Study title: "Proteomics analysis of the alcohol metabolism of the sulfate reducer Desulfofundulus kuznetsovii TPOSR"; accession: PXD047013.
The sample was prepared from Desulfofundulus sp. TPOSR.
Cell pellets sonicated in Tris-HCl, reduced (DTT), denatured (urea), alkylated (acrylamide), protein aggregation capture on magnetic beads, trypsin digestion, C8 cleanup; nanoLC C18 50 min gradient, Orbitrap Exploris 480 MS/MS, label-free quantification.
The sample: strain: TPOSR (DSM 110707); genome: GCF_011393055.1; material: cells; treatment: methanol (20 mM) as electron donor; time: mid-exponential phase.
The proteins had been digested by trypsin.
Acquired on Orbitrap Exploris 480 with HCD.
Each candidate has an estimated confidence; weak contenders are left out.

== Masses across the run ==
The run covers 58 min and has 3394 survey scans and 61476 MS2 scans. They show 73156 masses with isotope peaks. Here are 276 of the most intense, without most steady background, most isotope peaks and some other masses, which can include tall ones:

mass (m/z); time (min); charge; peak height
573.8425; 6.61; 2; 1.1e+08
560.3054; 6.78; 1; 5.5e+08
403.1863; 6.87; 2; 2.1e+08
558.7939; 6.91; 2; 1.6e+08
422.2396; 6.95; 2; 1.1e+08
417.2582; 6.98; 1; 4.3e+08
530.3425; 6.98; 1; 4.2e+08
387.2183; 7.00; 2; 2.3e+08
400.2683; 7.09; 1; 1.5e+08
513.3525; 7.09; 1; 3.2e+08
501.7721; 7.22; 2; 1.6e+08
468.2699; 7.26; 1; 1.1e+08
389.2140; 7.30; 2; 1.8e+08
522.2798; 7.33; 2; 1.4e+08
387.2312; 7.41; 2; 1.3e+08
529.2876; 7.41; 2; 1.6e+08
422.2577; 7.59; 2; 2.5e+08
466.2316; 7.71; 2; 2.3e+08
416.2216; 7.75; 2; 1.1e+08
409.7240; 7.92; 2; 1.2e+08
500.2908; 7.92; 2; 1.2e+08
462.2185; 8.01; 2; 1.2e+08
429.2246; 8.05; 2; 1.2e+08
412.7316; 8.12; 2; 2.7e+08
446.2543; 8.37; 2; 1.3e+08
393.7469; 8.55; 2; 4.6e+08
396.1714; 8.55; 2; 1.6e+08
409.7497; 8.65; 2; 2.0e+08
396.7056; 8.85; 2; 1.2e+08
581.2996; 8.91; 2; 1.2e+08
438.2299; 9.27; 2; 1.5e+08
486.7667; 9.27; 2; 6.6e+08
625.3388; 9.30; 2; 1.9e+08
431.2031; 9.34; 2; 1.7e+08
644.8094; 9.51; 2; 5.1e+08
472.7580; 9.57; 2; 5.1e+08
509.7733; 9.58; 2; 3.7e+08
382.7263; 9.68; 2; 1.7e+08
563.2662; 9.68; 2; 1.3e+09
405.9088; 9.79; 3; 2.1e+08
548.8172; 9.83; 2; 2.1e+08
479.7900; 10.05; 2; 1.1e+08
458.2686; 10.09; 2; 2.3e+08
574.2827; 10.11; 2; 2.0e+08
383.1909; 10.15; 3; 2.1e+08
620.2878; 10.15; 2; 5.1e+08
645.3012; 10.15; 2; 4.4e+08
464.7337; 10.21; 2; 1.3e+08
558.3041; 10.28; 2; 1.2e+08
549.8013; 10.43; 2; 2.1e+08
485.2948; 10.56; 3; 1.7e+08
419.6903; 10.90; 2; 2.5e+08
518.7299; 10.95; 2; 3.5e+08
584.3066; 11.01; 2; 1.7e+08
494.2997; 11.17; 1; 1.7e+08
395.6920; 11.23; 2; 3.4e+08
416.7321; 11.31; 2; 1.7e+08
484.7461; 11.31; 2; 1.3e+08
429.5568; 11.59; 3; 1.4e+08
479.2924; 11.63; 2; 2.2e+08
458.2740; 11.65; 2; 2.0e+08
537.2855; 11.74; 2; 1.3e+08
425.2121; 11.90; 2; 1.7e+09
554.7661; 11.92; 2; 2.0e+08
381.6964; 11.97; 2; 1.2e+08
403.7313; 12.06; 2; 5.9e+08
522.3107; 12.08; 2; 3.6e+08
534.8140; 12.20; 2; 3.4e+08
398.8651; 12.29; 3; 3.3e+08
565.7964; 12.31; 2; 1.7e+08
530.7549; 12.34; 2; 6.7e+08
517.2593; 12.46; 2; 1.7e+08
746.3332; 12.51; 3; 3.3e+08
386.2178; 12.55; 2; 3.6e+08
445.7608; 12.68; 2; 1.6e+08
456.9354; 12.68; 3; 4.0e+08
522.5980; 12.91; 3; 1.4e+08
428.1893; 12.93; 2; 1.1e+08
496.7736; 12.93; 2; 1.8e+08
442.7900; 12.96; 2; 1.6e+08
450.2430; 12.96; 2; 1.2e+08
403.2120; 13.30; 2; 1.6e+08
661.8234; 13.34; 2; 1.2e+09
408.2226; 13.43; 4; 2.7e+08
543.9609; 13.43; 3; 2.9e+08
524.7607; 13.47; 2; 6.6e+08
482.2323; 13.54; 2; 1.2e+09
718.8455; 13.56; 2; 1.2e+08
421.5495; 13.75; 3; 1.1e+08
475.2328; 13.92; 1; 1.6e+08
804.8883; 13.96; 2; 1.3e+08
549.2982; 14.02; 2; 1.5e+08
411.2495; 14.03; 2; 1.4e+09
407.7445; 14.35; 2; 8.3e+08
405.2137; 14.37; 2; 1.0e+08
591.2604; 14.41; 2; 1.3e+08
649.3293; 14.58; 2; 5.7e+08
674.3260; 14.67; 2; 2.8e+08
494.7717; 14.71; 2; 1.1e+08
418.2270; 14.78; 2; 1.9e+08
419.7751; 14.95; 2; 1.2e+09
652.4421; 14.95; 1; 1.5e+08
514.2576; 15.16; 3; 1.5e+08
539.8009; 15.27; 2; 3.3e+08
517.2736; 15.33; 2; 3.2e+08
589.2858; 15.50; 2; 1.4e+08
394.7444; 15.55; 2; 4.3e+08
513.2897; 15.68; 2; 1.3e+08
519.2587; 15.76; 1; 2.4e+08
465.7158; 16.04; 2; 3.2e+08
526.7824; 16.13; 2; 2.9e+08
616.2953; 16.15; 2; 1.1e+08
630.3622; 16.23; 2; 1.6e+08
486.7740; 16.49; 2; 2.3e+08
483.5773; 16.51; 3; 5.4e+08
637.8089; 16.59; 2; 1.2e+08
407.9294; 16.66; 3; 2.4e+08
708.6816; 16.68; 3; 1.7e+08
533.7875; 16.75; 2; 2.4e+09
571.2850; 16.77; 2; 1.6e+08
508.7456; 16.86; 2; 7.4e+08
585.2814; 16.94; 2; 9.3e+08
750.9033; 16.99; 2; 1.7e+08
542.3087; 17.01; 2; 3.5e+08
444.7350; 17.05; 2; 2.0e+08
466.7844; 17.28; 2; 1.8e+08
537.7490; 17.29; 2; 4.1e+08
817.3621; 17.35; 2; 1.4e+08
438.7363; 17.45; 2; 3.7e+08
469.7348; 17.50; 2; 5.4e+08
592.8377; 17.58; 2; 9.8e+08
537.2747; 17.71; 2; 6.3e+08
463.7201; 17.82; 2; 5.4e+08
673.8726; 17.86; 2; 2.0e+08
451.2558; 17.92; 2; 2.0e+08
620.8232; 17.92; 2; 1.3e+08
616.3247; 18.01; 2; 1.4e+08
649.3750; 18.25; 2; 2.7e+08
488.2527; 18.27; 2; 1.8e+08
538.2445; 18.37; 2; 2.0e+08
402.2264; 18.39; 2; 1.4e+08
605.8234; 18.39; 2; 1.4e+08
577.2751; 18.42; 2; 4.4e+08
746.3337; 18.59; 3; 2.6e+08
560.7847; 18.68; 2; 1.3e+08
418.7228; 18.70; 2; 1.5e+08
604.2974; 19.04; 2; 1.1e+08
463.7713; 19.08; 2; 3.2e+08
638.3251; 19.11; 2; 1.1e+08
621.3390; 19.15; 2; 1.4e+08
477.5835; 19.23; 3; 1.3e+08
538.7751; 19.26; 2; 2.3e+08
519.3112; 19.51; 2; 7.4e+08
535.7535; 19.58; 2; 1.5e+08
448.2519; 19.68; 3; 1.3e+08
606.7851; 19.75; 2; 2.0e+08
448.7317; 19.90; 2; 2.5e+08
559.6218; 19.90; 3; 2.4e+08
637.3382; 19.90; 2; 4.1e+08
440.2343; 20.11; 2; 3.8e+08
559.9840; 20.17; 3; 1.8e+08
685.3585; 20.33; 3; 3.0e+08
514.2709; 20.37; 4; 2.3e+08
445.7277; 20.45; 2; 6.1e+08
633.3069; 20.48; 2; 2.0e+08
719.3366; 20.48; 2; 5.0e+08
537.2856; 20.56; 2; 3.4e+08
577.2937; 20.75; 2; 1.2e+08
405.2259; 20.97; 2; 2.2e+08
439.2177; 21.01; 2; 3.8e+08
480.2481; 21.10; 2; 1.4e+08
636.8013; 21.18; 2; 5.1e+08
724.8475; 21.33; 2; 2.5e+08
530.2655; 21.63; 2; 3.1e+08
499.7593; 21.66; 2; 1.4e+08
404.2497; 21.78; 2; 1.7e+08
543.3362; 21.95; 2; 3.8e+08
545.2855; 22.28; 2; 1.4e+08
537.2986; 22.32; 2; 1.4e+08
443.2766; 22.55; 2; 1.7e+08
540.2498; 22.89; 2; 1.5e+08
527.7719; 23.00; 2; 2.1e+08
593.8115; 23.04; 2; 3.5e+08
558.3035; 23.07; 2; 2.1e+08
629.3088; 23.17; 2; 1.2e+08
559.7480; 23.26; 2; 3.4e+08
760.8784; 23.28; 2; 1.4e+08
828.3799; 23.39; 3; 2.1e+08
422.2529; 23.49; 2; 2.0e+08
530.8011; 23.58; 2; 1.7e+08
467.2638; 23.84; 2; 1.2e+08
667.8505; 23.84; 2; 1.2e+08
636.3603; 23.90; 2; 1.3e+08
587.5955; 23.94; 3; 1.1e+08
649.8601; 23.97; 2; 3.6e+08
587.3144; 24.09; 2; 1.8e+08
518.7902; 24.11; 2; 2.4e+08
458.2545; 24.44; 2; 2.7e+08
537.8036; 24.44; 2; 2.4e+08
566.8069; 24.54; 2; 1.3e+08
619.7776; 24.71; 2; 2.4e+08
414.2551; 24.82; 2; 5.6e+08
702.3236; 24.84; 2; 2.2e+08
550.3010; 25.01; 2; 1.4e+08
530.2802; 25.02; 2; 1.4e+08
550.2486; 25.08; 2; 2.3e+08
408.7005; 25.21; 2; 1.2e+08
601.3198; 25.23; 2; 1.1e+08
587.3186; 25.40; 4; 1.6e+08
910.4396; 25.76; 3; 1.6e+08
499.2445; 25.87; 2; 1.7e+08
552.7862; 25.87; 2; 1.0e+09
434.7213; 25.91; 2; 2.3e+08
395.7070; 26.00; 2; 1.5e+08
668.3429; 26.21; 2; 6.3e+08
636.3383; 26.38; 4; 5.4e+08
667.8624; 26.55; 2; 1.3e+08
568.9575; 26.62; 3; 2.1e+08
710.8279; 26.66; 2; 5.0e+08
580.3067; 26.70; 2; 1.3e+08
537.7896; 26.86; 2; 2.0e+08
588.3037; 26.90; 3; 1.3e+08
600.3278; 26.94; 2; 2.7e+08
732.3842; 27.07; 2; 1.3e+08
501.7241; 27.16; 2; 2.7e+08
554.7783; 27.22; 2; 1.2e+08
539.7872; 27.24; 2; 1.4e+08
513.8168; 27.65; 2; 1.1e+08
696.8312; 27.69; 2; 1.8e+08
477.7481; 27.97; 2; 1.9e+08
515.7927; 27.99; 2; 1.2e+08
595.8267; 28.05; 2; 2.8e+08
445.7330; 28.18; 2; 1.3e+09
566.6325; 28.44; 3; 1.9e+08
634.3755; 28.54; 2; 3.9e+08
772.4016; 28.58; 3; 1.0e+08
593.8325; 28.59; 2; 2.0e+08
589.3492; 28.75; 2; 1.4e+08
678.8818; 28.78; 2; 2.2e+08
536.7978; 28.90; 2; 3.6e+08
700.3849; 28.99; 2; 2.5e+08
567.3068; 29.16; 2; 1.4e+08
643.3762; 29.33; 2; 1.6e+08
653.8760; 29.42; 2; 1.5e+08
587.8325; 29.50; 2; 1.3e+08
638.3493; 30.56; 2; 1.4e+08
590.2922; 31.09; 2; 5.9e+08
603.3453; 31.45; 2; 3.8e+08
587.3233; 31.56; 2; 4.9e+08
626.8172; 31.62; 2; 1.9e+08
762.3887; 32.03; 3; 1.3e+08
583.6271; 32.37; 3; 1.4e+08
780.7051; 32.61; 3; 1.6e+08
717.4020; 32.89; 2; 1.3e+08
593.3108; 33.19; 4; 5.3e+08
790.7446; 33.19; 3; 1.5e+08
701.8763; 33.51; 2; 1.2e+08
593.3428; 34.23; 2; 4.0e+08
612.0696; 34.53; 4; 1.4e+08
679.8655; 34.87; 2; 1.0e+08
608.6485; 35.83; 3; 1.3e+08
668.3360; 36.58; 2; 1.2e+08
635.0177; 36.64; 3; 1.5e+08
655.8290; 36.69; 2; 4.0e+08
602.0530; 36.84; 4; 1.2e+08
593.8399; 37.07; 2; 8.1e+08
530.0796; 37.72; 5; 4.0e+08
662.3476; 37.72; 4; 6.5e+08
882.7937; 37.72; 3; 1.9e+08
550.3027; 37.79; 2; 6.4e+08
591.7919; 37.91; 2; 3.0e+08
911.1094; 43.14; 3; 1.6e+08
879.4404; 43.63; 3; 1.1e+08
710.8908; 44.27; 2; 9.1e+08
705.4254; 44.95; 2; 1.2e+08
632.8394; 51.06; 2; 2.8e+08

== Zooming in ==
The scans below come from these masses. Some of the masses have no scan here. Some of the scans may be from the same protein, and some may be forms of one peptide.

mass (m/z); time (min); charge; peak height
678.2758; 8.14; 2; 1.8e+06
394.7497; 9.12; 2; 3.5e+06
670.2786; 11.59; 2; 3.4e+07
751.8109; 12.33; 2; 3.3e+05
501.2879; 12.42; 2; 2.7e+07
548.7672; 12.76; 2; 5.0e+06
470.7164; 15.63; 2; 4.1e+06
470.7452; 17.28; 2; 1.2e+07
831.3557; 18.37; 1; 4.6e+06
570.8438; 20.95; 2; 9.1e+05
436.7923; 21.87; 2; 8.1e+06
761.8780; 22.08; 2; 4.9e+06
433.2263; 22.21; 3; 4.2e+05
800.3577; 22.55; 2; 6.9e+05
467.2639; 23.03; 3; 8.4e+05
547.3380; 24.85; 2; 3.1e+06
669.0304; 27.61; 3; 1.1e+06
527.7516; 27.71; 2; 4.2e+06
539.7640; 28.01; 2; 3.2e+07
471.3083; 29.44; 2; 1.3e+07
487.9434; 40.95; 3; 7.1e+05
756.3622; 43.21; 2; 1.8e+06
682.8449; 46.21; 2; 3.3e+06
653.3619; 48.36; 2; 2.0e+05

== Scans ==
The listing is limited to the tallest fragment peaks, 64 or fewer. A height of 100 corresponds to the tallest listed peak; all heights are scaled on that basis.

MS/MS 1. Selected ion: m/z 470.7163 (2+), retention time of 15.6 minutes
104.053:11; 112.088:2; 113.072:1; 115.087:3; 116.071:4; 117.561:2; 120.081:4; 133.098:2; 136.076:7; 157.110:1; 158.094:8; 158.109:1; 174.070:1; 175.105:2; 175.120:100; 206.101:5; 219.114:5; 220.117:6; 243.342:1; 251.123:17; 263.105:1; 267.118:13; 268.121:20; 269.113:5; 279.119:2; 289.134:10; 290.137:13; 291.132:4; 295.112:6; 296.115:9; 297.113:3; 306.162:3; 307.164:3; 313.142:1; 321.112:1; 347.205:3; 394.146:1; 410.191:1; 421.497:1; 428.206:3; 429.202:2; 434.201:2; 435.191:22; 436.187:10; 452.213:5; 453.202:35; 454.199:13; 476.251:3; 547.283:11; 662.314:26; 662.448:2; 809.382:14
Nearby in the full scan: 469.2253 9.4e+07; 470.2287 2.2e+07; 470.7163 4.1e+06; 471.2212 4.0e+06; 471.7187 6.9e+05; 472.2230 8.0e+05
Assignments:
m/z 104.053: Imm-M
m/z 112.088: Imm-R-NH3
m/z 120.081: Imm-F
m/z 157.110: y1-H2O
m/z 158.094: y1-NH3
m/z 175.120: y1
m/z 251.123: a2
m/z 263.105: int. FD
m/z 279.119: b2
m/z 347.205: y3
m/z 394.146: b3
m/z 476.251: y4
m/z 547.283: y5
m/z 662.314: y6
m/z 809.382: y7
Shortlist:
- MFDAETAR (prob. 0.99)

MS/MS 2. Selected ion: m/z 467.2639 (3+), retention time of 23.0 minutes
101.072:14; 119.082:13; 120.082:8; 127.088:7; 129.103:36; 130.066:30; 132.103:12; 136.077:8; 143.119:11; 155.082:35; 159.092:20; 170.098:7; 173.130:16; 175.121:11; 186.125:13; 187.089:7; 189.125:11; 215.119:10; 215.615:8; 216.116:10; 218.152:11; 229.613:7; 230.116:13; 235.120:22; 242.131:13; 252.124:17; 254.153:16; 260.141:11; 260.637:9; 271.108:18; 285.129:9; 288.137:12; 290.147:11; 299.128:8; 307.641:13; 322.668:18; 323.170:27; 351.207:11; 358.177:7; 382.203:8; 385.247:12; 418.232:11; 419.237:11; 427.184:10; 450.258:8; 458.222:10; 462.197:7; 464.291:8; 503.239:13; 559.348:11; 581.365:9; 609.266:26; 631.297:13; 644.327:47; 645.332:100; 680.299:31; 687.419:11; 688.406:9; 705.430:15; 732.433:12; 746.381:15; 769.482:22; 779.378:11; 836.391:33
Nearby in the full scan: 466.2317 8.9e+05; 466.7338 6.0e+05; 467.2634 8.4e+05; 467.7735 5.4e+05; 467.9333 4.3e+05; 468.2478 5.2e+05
Assignments: nothing assigned
Shortlist: no confident match

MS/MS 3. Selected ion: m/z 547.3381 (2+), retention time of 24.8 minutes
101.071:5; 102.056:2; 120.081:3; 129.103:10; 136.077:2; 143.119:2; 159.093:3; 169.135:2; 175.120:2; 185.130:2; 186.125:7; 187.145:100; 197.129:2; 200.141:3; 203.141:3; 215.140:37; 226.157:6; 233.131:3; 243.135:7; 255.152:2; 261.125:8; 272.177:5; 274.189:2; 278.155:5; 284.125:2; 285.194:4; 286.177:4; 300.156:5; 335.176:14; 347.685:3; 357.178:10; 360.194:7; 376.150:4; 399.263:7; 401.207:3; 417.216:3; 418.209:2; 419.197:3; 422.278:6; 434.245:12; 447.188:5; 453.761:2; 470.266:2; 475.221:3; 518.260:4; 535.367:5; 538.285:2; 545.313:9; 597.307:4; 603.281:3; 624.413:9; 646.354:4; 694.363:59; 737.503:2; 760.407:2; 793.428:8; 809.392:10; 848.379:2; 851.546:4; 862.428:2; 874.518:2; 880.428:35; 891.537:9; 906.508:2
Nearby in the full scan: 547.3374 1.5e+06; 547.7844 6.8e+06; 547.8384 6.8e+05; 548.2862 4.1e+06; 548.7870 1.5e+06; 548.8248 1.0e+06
Assignments:
m/z 102.056: Imm-E
m/z 185.130: y2-H2O
m/z 203.141: y2
m/z 215.140: a2
m/z 243.135: b2
m/z 357.178: b3
m/z 399.263: y4
m/z 470.266: b4
m/z 624.413: y6
m/z 737.503: y7
m/z 851.546: y8
m/z 874.518: b8-NH3
m/z 891.537: b8
Shortlist:
- IENLPKPVIA (prob. 0.65)
- other (prob. 0.35)

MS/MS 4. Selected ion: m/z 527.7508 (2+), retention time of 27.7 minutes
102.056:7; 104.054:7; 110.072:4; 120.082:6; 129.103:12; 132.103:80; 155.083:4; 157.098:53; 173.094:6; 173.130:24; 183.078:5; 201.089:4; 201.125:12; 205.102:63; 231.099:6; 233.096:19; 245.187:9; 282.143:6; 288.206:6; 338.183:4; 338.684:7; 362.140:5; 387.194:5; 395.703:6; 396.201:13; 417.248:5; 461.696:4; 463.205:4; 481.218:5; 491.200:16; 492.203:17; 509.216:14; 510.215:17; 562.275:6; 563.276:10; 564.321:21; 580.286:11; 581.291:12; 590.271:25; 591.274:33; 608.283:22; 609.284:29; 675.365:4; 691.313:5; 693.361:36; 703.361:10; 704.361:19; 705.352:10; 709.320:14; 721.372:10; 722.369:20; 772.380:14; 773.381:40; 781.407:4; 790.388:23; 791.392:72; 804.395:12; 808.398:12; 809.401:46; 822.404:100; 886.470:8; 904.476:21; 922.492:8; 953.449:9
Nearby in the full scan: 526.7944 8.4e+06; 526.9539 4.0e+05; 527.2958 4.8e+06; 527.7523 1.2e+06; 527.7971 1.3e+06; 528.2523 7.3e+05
Assignments:
m/z 102.056: Imm-E
m/z 104.054: Imm-M
m/z 120.082: Imm-F
m/z 132.103: y1
m/z 205.102: a2
m/z 233.096: b2
m/z 288.206: y2
m/z 362.140: b3
m/z 417.248: y3
m/z 564.321: y4
m/z 693.361: y5
m/z 804.395: y6-H2O
m/z 822.404: y6
m/z 953.449: y7
Shortlist:
- TMEEFERL (prob. 0.99)

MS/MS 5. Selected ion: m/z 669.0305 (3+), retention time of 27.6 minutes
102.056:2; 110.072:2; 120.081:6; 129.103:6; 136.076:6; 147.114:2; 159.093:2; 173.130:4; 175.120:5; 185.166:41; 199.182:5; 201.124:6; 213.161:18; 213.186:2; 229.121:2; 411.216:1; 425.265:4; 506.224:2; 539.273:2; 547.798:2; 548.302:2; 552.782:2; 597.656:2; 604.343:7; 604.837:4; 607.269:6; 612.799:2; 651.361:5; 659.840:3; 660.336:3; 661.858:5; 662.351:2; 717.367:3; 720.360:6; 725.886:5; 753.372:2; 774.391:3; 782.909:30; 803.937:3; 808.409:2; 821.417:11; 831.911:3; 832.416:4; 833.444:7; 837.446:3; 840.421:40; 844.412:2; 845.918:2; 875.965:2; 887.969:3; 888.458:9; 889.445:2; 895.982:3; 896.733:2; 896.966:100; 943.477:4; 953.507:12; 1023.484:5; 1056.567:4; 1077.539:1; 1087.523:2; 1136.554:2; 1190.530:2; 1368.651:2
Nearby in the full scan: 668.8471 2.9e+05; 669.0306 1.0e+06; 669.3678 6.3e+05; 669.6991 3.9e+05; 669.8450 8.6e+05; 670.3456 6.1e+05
Assignments:
m/z 102.056: Imm-E
m/z 110.072: Imm-H
m/z 159.093: Imm-W
m/z 175.120: y1
m/z 185.166: a2
m/z 201.124: int. LD-CO
m/z 213.161: b2
m/z 229.121: int. LD
m/z 425.265: y3
m/z 547.798: y8++
m/z 548.302: y8++ M+1
m/z 604.343: y9++
m/z 651.361: y5
m/z 661.858: y10++
m/z 717.367: y11-NH3++
m/z 725.886: y11++
m/z 774.391: y12-NH3++
m/z 782.909: y12++
m/z 831.911: y13-NH3++
m/z 832.416: y13-NH3++ M+1
m/z 837.446: y6
m/z 840.421: y13++
m/z 888.458: y14-NH3++
m/z 896.966: y14++
m/z 953.507: y15++
Shortlist:
- VILDNQDITRWPEHIR (prob. 0.99)

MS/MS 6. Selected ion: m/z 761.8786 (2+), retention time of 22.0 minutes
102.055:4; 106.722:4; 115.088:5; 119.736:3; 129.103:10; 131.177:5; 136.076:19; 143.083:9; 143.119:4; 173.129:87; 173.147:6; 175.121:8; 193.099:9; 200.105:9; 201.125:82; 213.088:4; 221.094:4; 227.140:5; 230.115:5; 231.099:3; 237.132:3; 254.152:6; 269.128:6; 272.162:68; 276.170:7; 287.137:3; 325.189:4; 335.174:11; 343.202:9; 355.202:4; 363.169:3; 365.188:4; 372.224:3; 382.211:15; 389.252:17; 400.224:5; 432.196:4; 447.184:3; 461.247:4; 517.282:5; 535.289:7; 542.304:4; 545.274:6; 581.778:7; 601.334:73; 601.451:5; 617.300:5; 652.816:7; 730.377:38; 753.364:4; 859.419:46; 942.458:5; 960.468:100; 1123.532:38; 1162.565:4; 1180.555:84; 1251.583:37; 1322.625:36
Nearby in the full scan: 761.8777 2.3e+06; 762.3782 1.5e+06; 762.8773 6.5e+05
Assignments:
m/z 102.055: Imm-E
m/z 115.088: int. AA-CO
m/z 136.076: Imm-Y
m/z 143.083: int. AA
m/z 173.129: a2
m/z 175.121: y1
m/z 193.099: int. GY-CO
m/z 200.105: int. AAG
m/z 201.125: b2
m/z 213.088: int. PD
m/z 221.094: int. GY
m/z 231.099: int. TE
m/z 254.152: b3-H2O
m/z 272.162: b3
m/z 276.170: y2
m/z 325.189: b4-H2O
m/z 343.202: b4
m/z 363.169: int. AAGY
m/z 372.224: y3-NH3
m/z 382.211: b5-H2O
m/z 389.252: y3
m/z 400.224: b5
m/z 545.274: b6-H2O
m/z 581.778: y10-H2O++
m/z 601.334: y5
m/z 617.300: y11-H2O++
m/z 652.816: y12-H2O++
m/z 730.377: y6
m/z 753.364: prec-NH3++
m/z 859.419: y7
m/z 942.458: y8-H2O
m/z 960.468: y8
m/z 1123.532: y9
m/z 1180.555: y10
m/z 1251.583: y11
m/z 1322.625: y12
Shortlist:
- SIAAGYTEEPDITR (prob. 0.99)

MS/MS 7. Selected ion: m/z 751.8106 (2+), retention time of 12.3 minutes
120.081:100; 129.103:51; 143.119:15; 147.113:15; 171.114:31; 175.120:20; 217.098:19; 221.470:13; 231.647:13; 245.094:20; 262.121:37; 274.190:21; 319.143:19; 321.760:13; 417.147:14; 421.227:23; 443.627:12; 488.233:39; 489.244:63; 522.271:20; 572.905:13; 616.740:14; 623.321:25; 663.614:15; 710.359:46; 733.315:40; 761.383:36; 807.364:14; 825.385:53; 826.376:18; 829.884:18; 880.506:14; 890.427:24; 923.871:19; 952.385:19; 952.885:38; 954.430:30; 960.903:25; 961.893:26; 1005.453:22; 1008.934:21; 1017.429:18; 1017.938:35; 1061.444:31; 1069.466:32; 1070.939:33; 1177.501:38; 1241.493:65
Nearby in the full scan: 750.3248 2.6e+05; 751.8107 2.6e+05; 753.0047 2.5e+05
Assignments:
m/z 120.081: Imm-F
m/z 175.120: y1
m/z 245.094: b2-NH3
m/z 262.121: b2
m/z 274.190: y2
m/z 319.143: b3
m/z 417.147: b4-NH3
m/z 421.227: y3
m/z 522.271: y4
m/z 623.321: y5
m/z 710.359: y6
m/z 761.383: y7-CH4SO
m/z 825.385: y7
m/z 890.427: y8-CH4SO
m/z 954.430: y8
m/z 1005.453: y9-CH4SO
m/z 1069.466: y9
m/z 1177.501: y11-CH4SO
m/z 1241.493: y11
Shortlist:
- FNGDDEDSTTM[+15.9949]VR (prob. 0.99)

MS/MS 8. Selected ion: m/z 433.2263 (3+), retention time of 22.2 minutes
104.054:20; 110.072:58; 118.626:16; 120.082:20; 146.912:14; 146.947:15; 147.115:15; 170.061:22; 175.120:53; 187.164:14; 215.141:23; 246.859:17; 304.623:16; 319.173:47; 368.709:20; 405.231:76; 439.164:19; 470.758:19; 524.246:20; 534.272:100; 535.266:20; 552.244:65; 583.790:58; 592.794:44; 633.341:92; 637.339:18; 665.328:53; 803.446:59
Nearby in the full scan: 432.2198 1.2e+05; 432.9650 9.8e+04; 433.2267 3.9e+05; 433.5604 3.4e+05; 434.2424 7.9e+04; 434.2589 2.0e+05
Assignments:
m/z 104.054: Imm-M
m/z 110.072: Imm-H
m/z 175.120: y1
m/z 215.141: a2
m/z 405.231: y3
m/z 470.758: y8++
m/z 524.246: a5
m/z 534.272: y4
m/z 552.244: b5
m/z 583.790: y10-H2O++
m/z 592.794: y10++
m/z 633.341: y5
m/z 665.328: b6
m/z 803.446: y7
Shortlist:
- LEDHGIVEMVR (prob. 0.99)

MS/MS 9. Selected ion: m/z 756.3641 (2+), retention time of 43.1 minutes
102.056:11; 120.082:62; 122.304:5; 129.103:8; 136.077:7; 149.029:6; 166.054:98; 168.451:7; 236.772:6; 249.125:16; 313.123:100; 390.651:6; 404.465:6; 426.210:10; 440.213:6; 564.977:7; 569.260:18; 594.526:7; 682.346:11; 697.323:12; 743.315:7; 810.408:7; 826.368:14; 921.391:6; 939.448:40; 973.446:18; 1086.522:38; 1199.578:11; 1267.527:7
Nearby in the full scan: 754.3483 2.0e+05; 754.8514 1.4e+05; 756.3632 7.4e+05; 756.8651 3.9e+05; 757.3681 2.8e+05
Assignments:
m/z 102.056: Imm-E
m/z 120.082: Imm-F
m/z 166.054: y1
m/z 249.125: y2-CH4SO
m/z 313.123: y2
m/z 426.210: y3
m/z 569.260: int. PVDQE
m/z 682.346: b6
m/z 810.408: b8
m/z 939.448: b9
m/z 1086.522: b10
Shortlist:
- IPVDQEGAEFLFM[+15.9949] (prob. 0.99)

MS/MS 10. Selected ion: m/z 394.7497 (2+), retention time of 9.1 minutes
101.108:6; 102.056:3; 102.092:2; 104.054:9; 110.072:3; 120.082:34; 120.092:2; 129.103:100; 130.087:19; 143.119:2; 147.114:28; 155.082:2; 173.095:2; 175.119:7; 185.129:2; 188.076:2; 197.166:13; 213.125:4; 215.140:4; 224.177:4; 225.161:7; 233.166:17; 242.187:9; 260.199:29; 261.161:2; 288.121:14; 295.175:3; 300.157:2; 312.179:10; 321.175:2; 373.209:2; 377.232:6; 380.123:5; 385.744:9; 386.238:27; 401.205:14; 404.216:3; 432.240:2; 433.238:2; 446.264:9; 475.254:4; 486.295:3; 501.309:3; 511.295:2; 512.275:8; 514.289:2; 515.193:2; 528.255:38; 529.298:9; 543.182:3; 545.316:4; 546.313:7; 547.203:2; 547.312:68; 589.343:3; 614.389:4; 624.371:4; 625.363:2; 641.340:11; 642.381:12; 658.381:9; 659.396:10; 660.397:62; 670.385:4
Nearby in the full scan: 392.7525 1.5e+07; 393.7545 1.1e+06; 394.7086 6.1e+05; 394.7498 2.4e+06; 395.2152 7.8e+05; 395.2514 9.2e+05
Assignments:
m/z 101.108: a1
m/z 102.056: Imm-E
m/z 129.103: y1-H2O
m/z 130.087: y1-NH3
m/z 147.114: y1
m/z 215.140: int. LT
m/z 224.177: b2-H2O
m/z 225.161: b2-NH3
m/z 242.187: b2
m/z 260.199: y2
m/z 288.121: int. TGE
m/z 300.157: int. GEL
m/z 385.744: prec-H2O++
m/z 386.238: prec-NH3++
m/z 401.205: int. LTGE
m/z 446.264: y4
m/z 501.309: a5
m/z 511.295: b5-H2O
m/z 512.275: b5-NH3
m/z 529.298: b5
m/z 547.312: y5
m/z 614.389: a6
m/z 624.371: b6-H2O
m/z 625.363: b6-NH3
m/z 642.381: b6
m/z 660.397: y6
Shortlist:
- KLTGELK (prob. 0.98)

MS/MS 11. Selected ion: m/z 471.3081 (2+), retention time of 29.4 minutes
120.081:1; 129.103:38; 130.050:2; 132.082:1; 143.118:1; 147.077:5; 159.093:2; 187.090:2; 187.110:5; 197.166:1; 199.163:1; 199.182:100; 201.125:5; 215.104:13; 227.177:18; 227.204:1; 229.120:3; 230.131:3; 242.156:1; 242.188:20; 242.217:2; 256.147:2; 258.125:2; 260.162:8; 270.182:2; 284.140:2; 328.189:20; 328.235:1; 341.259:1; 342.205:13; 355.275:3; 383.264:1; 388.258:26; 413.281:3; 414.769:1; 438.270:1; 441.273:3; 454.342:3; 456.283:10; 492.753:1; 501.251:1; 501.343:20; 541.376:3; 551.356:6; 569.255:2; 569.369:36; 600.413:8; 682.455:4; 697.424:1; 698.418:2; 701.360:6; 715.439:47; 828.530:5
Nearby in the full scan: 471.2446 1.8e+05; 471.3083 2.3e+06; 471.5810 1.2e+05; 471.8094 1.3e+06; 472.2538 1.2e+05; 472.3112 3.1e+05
Assignments:
m/z 130.050: y1-NH3
m/z 147.077: y1
m/z 187.110: int. DV-CO
m/z 199.182: a2
m/z 201.125: int. ID-CO
m/z 215.104: int. DV
m/z 227.177: b2
m/z 229.120: int. ID
m/z 242.188: int. IK
m/z 260.162: y2
m/z 328.189: int. IDV
m/z 341.259: int. VIK
m/z 342.205: b3
m/z 355.275: int. IKI
m/z 388.258: y3
m/z 413.281: a4
m/z 414.769: y7++
m/z 441.273: b4
m/z 454.342: int. VIKI
m/z 456.283: int. DVIK
m/z 501.343: y4
m/z 600.413: y5
m/z 682.455: b6
m/z 697.424: y6-H2O
m/z 698.418: y6-NH3
m/z 715.439: y6
m/z 828.530: y7
Shortlist:
- LIDVIKIQ (prob. 0.99)

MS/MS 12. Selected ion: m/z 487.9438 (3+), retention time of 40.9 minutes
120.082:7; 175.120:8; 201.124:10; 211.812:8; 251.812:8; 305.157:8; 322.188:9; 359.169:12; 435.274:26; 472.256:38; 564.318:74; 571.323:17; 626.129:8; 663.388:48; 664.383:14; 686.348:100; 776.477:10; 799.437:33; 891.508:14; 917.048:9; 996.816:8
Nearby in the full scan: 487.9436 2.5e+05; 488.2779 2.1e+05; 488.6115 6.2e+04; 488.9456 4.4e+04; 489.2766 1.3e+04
Assignments:
m/z 120.082: Imm-F
m/z 175.120: y1
m/z 322.188: y2
m/z 359.169: b3
m/z 435.274: y3
m/z 472.256: b4
m/z 564.318: y4
m/z 571.323: b5
m/z 663.388: y5
m/z 686.348: b6
m/z 776.477: y6
m/z 799.437: b7
m/z 891.508: y7
Shortlist:
- RSDIVDIVEIFR (prob. 0.99)

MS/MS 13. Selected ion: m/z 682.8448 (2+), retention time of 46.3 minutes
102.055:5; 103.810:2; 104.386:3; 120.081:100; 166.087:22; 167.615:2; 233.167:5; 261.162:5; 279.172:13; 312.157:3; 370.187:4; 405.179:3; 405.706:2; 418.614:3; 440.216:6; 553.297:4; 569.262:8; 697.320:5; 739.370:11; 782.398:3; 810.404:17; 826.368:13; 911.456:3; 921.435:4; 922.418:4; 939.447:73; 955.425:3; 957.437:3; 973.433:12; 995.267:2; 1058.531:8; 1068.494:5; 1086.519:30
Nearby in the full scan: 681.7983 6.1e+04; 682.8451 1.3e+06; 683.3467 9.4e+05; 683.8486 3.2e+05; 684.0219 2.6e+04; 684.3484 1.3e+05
Relative to scan 9, this peptide measures about 147.04 Da lighter. Recurring here: that scan's b8, b9 and b10. Shifted by that mass: that scan's y2 to 166.087 (y1 here), y3 to 279.172 (y2 here).
Assignments:
m/z 102.055: Imm-E
m/z 120.081: Imm-F
m/z 166.087: y1
m/z 261.162: y2-H2O
m/z 279.172: y2
m/z 312.157: int. PVD
m/z 405.179: int. GAEF
m/z 440.216: int. PVDQ
m/z 553.297: b5
m/z 569.262: int. PVDQE
m/z 739.370: b7
m/z 810.404: b8
m/z 911.456: a9
m/z 921.435: b9-H2O
m/z 922.418: b9-NH3
m/z 939.447: b9
m/z 1068.494: b10-H2O
m/z 1086.519: b10
Shortlist:
- IPVDQEGAEFLF (prob. 0.99)

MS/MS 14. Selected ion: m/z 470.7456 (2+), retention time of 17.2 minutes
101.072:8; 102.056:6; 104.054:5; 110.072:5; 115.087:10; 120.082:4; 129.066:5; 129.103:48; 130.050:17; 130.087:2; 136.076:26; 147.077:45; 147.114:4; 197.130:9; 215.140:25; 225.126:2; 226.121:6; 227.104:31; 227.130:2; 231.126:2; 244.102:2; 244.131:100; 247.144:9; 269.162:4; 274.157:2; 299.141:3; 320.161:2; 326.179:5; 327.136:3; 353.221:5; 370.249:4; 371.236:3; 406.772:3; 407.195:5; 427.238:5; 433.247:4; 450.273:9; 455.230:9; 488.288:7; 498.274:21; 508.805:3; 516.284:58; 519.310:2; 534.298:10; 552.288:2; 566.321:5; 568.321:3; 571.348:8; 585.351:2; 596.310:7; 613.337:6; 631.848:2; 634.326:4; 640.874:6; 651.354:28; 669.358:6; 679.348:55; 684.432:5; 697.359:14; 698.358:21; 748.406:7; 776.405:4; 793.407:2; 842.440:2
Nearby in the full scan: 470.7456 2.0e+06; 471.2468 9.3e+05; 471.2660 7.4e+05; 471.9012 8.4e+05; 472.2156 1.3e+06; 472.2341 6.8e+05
Assignments:
m/z 101.072: Imm-Q
m/z 102.056: a1
m/z 129.066: y1-H2O
m/z 130.050: y1-NH3
m/z 136.076: Imm-Y
m/z 147.077: y1
m/z 215.140: a2
m/z 225.126: b2-H2O
m/z 226.121: y2-H2O
m/z 227.104: y2-NH3
m/z 244.131: y2
m/z 299.141: int. YY-CO
m/z 327.136: int. YY
m/z 353.221: b3-H2O
m/z 407.195: y3
m/z 455.230: int. KYY
m/z 516.284: b4-H2O
m/z 534.298: b4
m/z 552.288: int. KYYP
m/z 679.348: b5-H2O
m/z 697.359: b5
m/z 698.358: y5
m/z 776.405: b6-H2O
Shortlist:
- EIKYYPQ (prob. 0.99)

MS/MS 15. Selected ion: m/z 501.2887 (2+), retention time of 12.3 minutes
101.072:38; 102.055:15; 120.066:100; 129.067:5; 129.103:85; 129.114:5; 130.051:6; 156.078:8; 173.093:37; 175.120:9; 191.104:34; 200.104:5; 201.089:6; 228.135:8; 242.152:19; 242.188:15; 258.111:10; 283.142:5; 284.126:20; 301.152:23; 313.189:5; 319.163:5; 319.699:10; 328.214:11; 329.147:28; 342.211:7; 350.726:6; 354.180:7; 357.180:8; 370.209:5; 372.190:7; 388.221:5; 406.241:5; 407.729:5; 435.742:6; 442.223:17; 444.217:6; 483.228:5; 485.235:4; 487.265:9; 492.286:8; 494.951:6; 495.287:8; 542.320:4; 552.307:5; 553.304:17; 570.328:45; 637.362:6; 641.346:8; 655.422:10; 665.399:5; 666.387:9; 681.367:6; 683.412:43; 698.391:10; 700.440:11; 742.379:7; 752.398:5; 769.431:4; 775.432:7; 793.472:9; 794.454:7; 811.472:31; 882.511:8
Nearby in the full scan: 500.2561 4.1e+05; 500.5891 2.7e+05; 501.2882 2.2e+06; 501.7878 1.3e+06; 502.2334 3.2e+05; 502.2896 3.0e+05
Assignments:
m/z 101.072: Imm-Q
m/z 102.055: y1-H2O
m/z 120.066: y1
m/z 173.093: y2-H2O
m/z 191.104: y2
m/z 200.104: int. QA
m/z 201.089: int. AE
m/z 242.152: int. QI
m/z 242.188: b2
m/z 258.111: int. EQ
m/z 301.152: y3-H2O
m/z 313.189: int. IQA
m/z 319.163: y3
m/z 329.147: int. AEQ
m/z 342.211: b6++
m/z 370.209: int. QIQ
m/z 406.241: b7++
m/z 435.742: y8-H2O++
m/z 492.286: prec-H2O++
m/z 553.304: b5-NH3
m/z 570.328: b5
m/z 655.422: a6
m/z 665.399: b6-H2O
m/z 666.387: b6-NH3
m/z 683.412: b6
m/z 742.379: y7-H2O
m/z 811.472: b7
m/z 882.511: b8
Shortlist:
- LKAEQIQAT (prob. 0.99)

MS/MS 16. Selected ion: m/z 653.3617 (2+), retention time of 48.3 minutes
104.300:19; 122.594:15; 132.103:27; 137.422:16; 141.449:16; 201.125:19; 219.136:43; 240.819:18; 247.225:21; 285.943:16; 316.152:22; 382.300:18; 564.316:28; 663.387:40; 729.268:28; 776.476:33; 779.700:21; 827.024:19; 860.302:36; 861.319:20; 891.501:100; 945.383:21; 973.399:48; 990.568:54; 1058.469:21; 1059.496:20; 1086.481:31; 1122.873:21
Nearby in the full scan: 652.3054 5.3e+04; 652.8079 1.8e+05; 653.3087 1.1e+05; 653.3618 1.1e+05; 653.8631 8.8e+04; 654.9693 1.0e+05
Compared with scan 12, this peptide measures about 156.10 Da lighter. Recurring here: scan 12's y4, y5, y6 and y7. Moved by the same mass: that scan's b4 to 316.152 (b3 here).
Assignments:
m/z 316.152: b3
m/z 564.316: y4
m/z 663.387: y5
m/z 776.476: y6
m/z 891.501: y7
m/z 990.568: y8
Shortlist:
- SDIVDIVEIFR (prob. 0.99)

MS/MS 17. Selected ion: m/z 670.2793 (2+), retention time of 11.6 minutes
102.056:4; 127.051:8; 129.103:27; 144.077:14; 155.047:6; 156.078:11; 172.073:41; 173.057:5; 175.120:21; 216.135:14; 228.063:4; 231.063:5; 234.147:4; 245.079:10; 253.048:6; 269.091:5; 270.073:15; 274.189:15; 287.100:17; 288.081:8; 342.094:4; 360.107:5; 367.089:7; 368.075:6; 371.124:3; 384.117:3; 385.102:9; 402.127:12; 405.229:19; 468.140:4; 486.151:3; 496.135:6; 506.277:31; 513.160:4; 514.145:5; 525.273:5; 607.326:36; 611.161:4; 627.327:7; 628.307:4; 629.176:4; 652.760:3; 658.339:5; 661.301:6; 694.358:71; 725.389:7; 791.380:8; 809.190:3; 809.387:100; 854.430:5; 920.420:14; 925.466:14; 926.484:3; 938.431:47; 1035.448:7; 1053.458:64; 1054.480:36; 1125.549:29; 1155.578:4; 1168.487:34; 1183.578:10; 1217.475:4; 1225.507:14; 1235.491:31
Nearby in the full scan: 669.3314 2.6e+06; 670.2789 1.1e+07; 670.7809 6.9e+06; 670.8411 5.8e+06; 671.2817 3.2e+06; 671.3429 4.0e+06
Assignments:
m/z 102.056: Imm-E
m/z 144.077: a2
m/z 155.047: b2-NH3
m/z 172.073: b2
m/z 173.057: int. GD
m/z 175.120: y1
m/z 231.063: int. DD
m/z 245.079: int. DE
m/z 269.091: b3-H2O
m/z 270.073: b3-NH3
m/z 274.189: y2
m/z 287.100: b3
m/z 288.081: int. GDD
m/z 342.094: int. DDE-H2O
m/z 360.107: int. DDE
m/z 384.117: b4-H2O
m/z 385.102: b4-NH3
m/z 402.127: b4
m/z 405.229: y3
m/z 506.277: y4
m/z 513.160: b5-H2O
m/z 514.145: b5-NH3
m/z 607.326: y5
m/z 629.176: b6-NH3
m/z 694.358: y6
m/z 791.380: y7-H2O
m/z 809.387: y7
m/z 920.420: y8-H2O
m/z 938.431: y8
m/z 1035.448: y9-H2O
m/z 1053.458: y9
m/z 1168.487: y10
m/z 1225.507: y11
Shortlist:
- NGDDEDSTTMVR (prob. 0.99)

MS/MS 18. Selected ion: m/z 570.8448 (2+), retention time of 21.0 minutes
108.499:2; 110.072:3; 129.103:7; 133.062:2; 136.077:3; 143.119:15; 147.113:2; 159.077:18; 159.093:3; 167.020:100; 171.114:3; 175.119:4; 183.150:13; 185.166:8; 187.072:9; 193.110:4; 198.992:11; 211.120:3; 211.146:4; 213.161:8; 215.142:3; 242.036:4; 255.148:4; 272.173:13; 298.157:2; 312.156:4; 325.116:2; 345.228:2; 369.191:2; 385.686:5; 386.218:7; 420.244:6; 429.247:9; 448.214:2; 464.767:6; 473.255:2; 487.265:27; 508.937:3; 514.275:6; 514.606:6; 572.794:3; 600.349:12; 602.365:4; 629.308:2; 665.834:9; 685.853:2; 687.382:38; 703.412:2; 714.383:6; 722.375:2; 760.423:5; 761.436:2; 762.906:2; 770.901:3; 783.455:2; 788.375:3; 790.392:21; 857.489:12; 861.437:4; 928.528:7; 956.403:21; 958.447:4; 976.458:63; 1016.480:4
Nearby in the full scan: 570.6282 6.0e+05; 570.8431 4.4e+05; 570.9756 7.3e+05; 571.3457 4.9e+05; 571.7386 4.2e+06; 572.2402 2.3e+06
Assignments:
m/z 175.119: y1
m/z 185.166: a2
m/z 213.161: b2
m/z 420.244: y9-H2O++
m/z 429.247: y9++
m/z 464.767: y10++
m/z 602.365: y6
m/z 703.412: y7
m/z 857.489: y9
m/z 928.528: y10
Shortlist:
- LVAPGTGIVSAR (prob. 0.85)
- other (prob. 0.15)

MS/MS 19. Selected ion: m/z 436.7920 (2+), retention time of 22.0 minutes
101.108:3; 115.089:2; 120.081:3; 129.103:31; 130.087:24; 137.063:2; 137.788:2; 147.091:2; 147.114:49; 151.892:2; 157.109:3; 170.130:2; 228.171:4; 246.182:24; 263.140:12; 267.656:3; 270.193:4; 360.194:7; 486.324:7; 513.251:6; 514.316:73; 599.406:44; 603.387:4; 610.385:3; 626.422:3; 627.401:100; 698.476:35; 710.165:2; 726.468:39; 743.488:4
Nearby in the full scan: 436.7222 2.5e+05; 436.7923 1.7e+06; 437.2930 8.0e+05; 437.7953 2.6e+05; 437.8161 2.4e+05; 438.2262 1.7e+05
Assignments:
m/z 101.108: Imm-K
m/z 120.081: Imm-F
m/z 129.103: y1-H2O
m/z 130.087: y1-NH3
m/z 147.114: y1
m/z 228.171: y2-H2O
m/z 246.182: y2
m/z 270.193: b2
m/z 486.324: a4
m/z 514.316: b4
m/z 599.406: a5
m/z 603.387: y5
m/z 627.401: b5
m/z 698.476: a6
m/z 726.468: b6
Shortlist:
- RLPFIVK (prob. 0.95)

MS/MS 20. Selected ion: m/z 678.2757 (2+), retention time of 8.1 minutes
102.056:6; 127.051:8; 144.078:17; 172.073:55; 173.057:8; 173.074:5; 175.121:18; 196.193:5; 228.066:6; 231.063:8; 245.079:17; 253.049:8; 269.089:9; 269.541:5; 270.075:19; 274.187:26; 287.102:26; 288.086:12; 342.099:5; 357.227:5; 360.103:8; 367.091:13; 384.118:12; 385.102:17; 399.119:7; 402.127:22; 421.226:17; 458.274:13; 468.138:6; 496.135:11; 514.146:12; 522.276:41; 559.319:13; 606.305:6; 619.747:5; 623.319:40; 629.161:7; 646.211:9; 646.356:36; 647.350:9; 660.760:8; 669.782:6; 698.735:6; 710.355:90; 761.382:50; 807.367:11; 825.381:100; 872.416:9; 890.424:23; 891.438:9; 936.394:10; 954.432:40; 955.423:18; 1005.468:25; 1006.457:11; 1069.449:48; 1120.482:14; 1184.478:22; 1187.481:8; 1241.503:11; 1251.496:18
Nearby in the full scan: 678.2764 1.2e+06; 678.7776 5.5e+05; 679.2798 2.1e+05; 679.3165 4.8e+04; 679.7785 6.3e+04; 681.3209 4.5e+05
Against scan 17, this peptide measures about 15.99 Da heavier. Shared peaks include that scan's b2, b3, b4, y1 and y2. Moved by the same mass: scan 17's y3 to 421.226, y4 to 522.276, y5 to 623.319, y6 to 710.355, y7 to 825.381.
Assignments:
m/z 102.056: Imm-E
m/z 144.078: a2
m/z 172.073: b2
m/z 173.057: int. GD
m/z 173.074: b2 M+1
m/z 175.121: y1
m/z 231.063: int. DD
m/z 245.079: int. DE
m/z 269.089: b3-H2O
m/z 270.075: b3-NH3
m/z 274.187: y2
m/z 287.102: b3
m/z 288.086: int. GDD
m/z 357.227: y3-CH4SO
m/z 384.118: b4-H2O
m/z 385.102: b4-NH3
m/z 402.127: b4
m/z 421.226: y3
m/z 458.274: y4-CH4SO
m/z 514.146: b5-NH3
m/z 522.276: y4
m/z 606.305: y5-NH3
m/z 623.319: y5
m/z 629.161: b6-NH3
m/z 646.211: b6
m/z 646.356: y6-CH4SO
m/z 710.355: y6
m/z 761.382: y7-CH4SO
m/z 807.367: y7-H2O
m/z 825.381: y7
m/z 890.424: y8-CH4SO
m/z 954.432: y8
m/z 1069.449: y9
m/z 1120.482: y10-CH4SO
m/z 1184.478: y10
m/z 1241.503: y11
Shortlist:
- NGDDEDSTTM[+15.9949]VR (prob. 0.99)

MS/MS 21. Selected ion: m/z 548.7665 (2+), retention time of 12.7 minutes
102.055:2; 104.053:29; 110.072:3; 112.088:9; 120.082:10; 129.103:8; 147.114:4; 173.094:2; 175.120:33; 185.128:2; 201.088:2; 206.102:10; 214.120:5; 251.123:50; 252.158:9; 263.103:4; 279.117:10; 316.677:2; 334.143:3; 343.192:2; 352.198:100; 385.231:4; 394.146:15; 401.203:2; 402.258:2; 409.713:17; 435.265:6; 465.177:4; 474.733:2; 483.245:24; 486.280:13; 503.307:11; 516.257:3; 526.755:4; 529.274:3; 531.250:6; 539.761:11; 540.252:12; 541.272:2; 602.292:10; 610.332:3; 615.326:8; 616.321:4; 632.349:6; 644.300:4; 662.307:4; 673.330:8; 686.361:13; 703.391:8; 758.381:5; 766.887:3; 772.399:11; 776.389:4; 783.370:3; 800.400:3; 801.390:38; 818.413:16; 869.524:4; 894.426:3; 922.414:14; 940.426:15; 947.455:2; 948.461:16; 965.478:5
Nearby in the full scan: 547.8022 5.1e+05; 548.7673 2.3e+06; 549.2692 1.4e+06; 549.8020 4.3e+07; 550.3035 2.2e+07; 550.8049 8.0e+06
Compared with scan 1, the neutral mass is about 156.10 Da heavier. The peaks in common include scan 1's b2, b3 and y1. Shifted by that mass: that scan's y3 to 503.307 (y4 here), y4 to 632.349 (y5 here), y5 to 703.391 (y6 here), y6 to 818.413 (y7 here), y7 to 965.478 (y8 here).
Assignments:
m/z 102.055: Imm-E
m/z 104.053: Imm-M
m/z 112.088: Imm-R-NH3
m/z 120.082: Imm-F
m/z 173.094: int. TA
m/z 175.120: y1
m/z 201.088: int. AE
m/z 251.123: a2
m/z 252.158: y4++
m/z 263.103: int. FD
m/z 279.117: b2
m/z 316.677: y5++
m/z 334.143: int. FDA
m/z 343.192: y6-H2O++
m/z 352.198: y6++
m/z 385.231: y3-NH3
m/z 394.146: b3
m/z 402.258: y3
m/z 409.713: y7++
m/z 465.177: b4
m/z 474.733: y8-NH3++
m/z 483.245: y8++
m/z 486.280: y4-NH3
m/z 503.307: y4
m/z 539.761: prec-H2O++
m/z 540.252: prec-NH3++
m/z 615.326: y5-NH3
m/z 632.349: y5
m/z 686.361: y6-NH3
m/z 703.391: y6
m/z 800.400: y7-H2O
m/z 801.390: y7-NH3
m/z 818.413: y7
m/z 922.414: b8
m/z 948.461: y8-NH3
m/z 965.478: y8
Shortlist:
- MFDAETARR (prob. 0.99)

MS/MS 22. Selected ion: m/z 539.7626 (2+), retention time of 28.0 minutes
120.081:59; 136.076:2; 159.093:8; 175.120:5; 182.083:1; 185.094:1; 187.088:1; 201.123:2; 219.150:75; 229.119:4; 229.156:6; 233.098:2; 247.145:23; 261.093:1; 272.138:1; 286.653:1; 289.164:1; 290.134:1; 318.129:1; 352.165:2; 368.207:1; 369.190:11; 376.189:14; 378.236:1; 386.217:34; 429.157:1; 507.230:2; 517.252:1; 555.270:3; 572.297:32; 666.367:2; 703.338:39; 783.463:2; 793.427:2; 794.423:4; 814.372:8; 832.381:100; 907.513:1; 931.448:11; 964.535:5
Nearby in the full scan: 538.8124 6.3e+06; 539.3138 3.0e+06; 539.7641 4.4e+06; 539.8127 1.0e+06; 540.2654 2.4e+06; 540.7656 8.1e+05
Assignments:
m/z 120.081: Imm-F
m/z 159.093: Imm-W
m/z 175.120: y1
m/z 201.123: int. VE-CO
m/z 219.150: a2
m/z 229.119: int. VE
m/z 233.098: int. EM-CO
m/z 247.145: b2
m/z 261.093: int. EM
m/z 272.138: y2-NH3
m/z 286.653: y4++
m/z 289.164: y2
m/z 290.134: int. MW-CO
m/z 318.129: int. MW
m/z 368.207: y3-H2O
m/z 369.190: y3-NH3
m/z 376.189: b3
m/z 386.217: y3
m/z 507.230: b4
m/z 555.270: y4-NH3
m/z 572.297: y4
m/z 703.338: y5
m/z 814.372: y6-H2O
m/z 832.381: y6
m/z 931.448: y7
Shortlist:
- FVEMWPNR (prob. 0.99)

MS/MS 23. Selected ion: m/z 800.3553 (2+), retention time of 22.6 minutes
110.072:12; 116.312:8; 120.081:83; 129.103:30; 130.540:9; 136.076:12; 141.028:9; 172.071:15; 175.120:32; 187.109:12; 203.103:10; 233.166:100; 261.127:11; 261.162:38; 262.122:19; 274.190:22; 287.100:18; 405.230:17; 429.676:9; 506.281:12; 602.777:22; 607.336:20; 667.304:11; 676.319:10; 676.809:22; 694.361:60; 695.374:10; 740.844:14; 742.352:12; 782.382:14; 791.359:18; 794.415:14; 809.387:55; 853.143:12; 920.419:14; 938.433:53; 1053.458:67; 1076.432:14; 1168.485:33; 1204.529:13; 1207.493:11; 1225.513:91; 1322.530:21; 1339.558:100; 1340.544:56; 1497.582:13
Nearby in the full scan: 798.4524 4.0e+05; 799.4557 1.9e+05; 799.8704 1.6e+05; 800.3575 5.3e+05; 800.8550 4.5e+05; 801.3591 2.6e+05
Against scan 17, the neutral mass is about 260.15 Da heavier. Recurring here: scan 17's y3, y4, y6, y7, y8, y9, y10 and y11.
Assignments:
m/z 120.081: Imm-F
m/z 172.071: int. NG
m/z 175.120: y1
m/z 203.103: int. TT
m/z 233.166: a2
m/z 261.162: b2
m/z 262.122: int. FN
m/z 274.190: y2
m/z 287.100: int. NGD
m/z 405.230: y3
m/z 506.281: y4
m/z 694.361: y6
m/z 791.359: prec-H2O++
m/z 809.387: y7
m/z 920.419: y8-H2O
m/z 938.433: y8
m/z 1053.458: y9
m/z 1076.432: b10-H2O
m/z 1168.485: y10
m/z 1207.493: y11-H2O
m/z 1225.513: y11
m/z 1322.530: y12-NH3
m/z 1339.558: y12
Shortlist:
- LFNGDDEDSTTMVR (prob. 0.99)

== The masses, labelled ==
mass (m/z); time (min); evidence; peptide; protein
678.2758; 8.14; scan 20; NGDDEDSTTM[+15.9949]VR; Fe-S oxidoreductase (A0A1M6JQL7)
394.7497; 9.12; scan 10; KLTGELK; L-lactate oxidase (A0A6N7IS66)
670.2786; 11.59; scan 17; NGDDEDSTTMVR; Fe-S oxidoreductase (A0A1M6JQL7)
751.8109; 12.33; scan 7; FNGDDEDSTTM[+15.9949]VR; Fe-S oxidoreductase (A0A1M6JQL7)
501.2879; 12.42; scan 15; LKAEQIQAT; Fe-S oxidoreductase (A0A1M6JQL7)
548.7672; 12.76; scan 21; MFDAETARR; short-chain-enoyl-CoA hydratase (A0A1M6KEN0)
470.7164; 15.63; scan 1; MFDAETAR; short-chain-enoyl-CoA hydratase (A0A1M6KEN0)
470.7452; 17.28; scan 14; EIKYYPQ; Fe-S oxidoreductase (A0A1M6JQL7)
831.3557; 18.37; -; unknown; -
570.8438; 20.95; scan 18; LVAPGTGIVSAR; S-layer homology domain-containing protein (A0A1M6HQC9)
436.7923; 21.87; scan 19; RLPFIVK; L-lactate oxidase (A0A6N7IS66)
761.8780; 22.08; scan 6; SIAAGYTEEPDITR; Acetolactate synthase small subunit (A0A1M6JL77)
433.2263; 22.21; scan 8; LEDHGIVEMVR; Acetolactate synthase small subunit (A0A1M6JL77)
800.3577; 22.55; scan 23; LFNGDDEDSTTMVR; Fe-S oxidoreductase (A0A1M6JQL7)
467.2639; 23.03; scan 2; unknown; -
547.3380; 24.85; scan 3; IENLPKPVIA (uncertain); short-chain-enoyl-CoA hydratase (A0A1M6KEN0), if the peptide is right
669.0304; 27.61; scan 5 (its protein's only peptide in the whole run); VILDNQDITRWPEHIR; Putative ABC transport system ATP-binding protein (A0A1M6JRC8) (rests on one peptide)
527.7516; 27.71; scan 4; TMEEFERL; Fe-S oxidoreductase (A0A1M6JQL7)
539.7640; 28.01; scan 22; FVEMWPNR; Fe-S oxidoreductase (A0A1M6JQL7)
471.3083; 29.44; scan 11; LIDVIKIQ; Acetolactate synthase small subunit (A0A1M6JL77)
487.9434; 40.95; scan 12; RSDIVDIVEIFR; Acetolactate synthase small subunit (A0A1M6JL77)
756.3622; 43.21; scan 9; IPVDQEGAEFLFM[+15.9949]; Fe-S oxidoreductase (A0A1M6JQL7)
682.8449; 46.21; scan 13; IPVDQEGAEFLF; Fe-S oxidoreductase (A0A1M6JQL7)
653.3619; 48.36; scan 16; SDIVDIVEIFR; Acetolactate synthase small subunit (A0A1M6JL77)

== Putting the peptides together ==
- Scans 1 and 21: 2 peptides of short-chain-enoyl-CoA hydratase (SAMN02745219_02857, A0A1M6KEN0, Desulfofundulus thermosubterraneus). These scans cover residues 167-175 of its 260 residues. Scan 3 may belong here too.
- Scans 4, 7, 9, 13, 14, 15, 17, 20, 22 and 23: 9 peptides of Fe-S oxidoreductase (SAMN02745219_02671, A0A1M6JQL7, Desulfofundulus thermosubterraneus). These scans cover residues 158-170, 175-181, 211-224, 226-233, 321-328 and 357-365 of its 417 residues.
- Scans 6, 8, 11, 12 and 16: 5 peptides of Acetolactate synthase small subunit (SAMN02745219_02641, A0A1M6JL77, Desulfofundulus thermosubterraneus). These scans cover residues 32-45, 67-74, 98-109 and 138-148 of its 167 residues.
- Scans 10 and 19: 2 peptides of L-lactate oxidase (GFC01_11715, A0A6N7IS66, Desulfofundulus thermobenzoicus). These scans cover residues 206-212 and 311-317 of its 343 residues.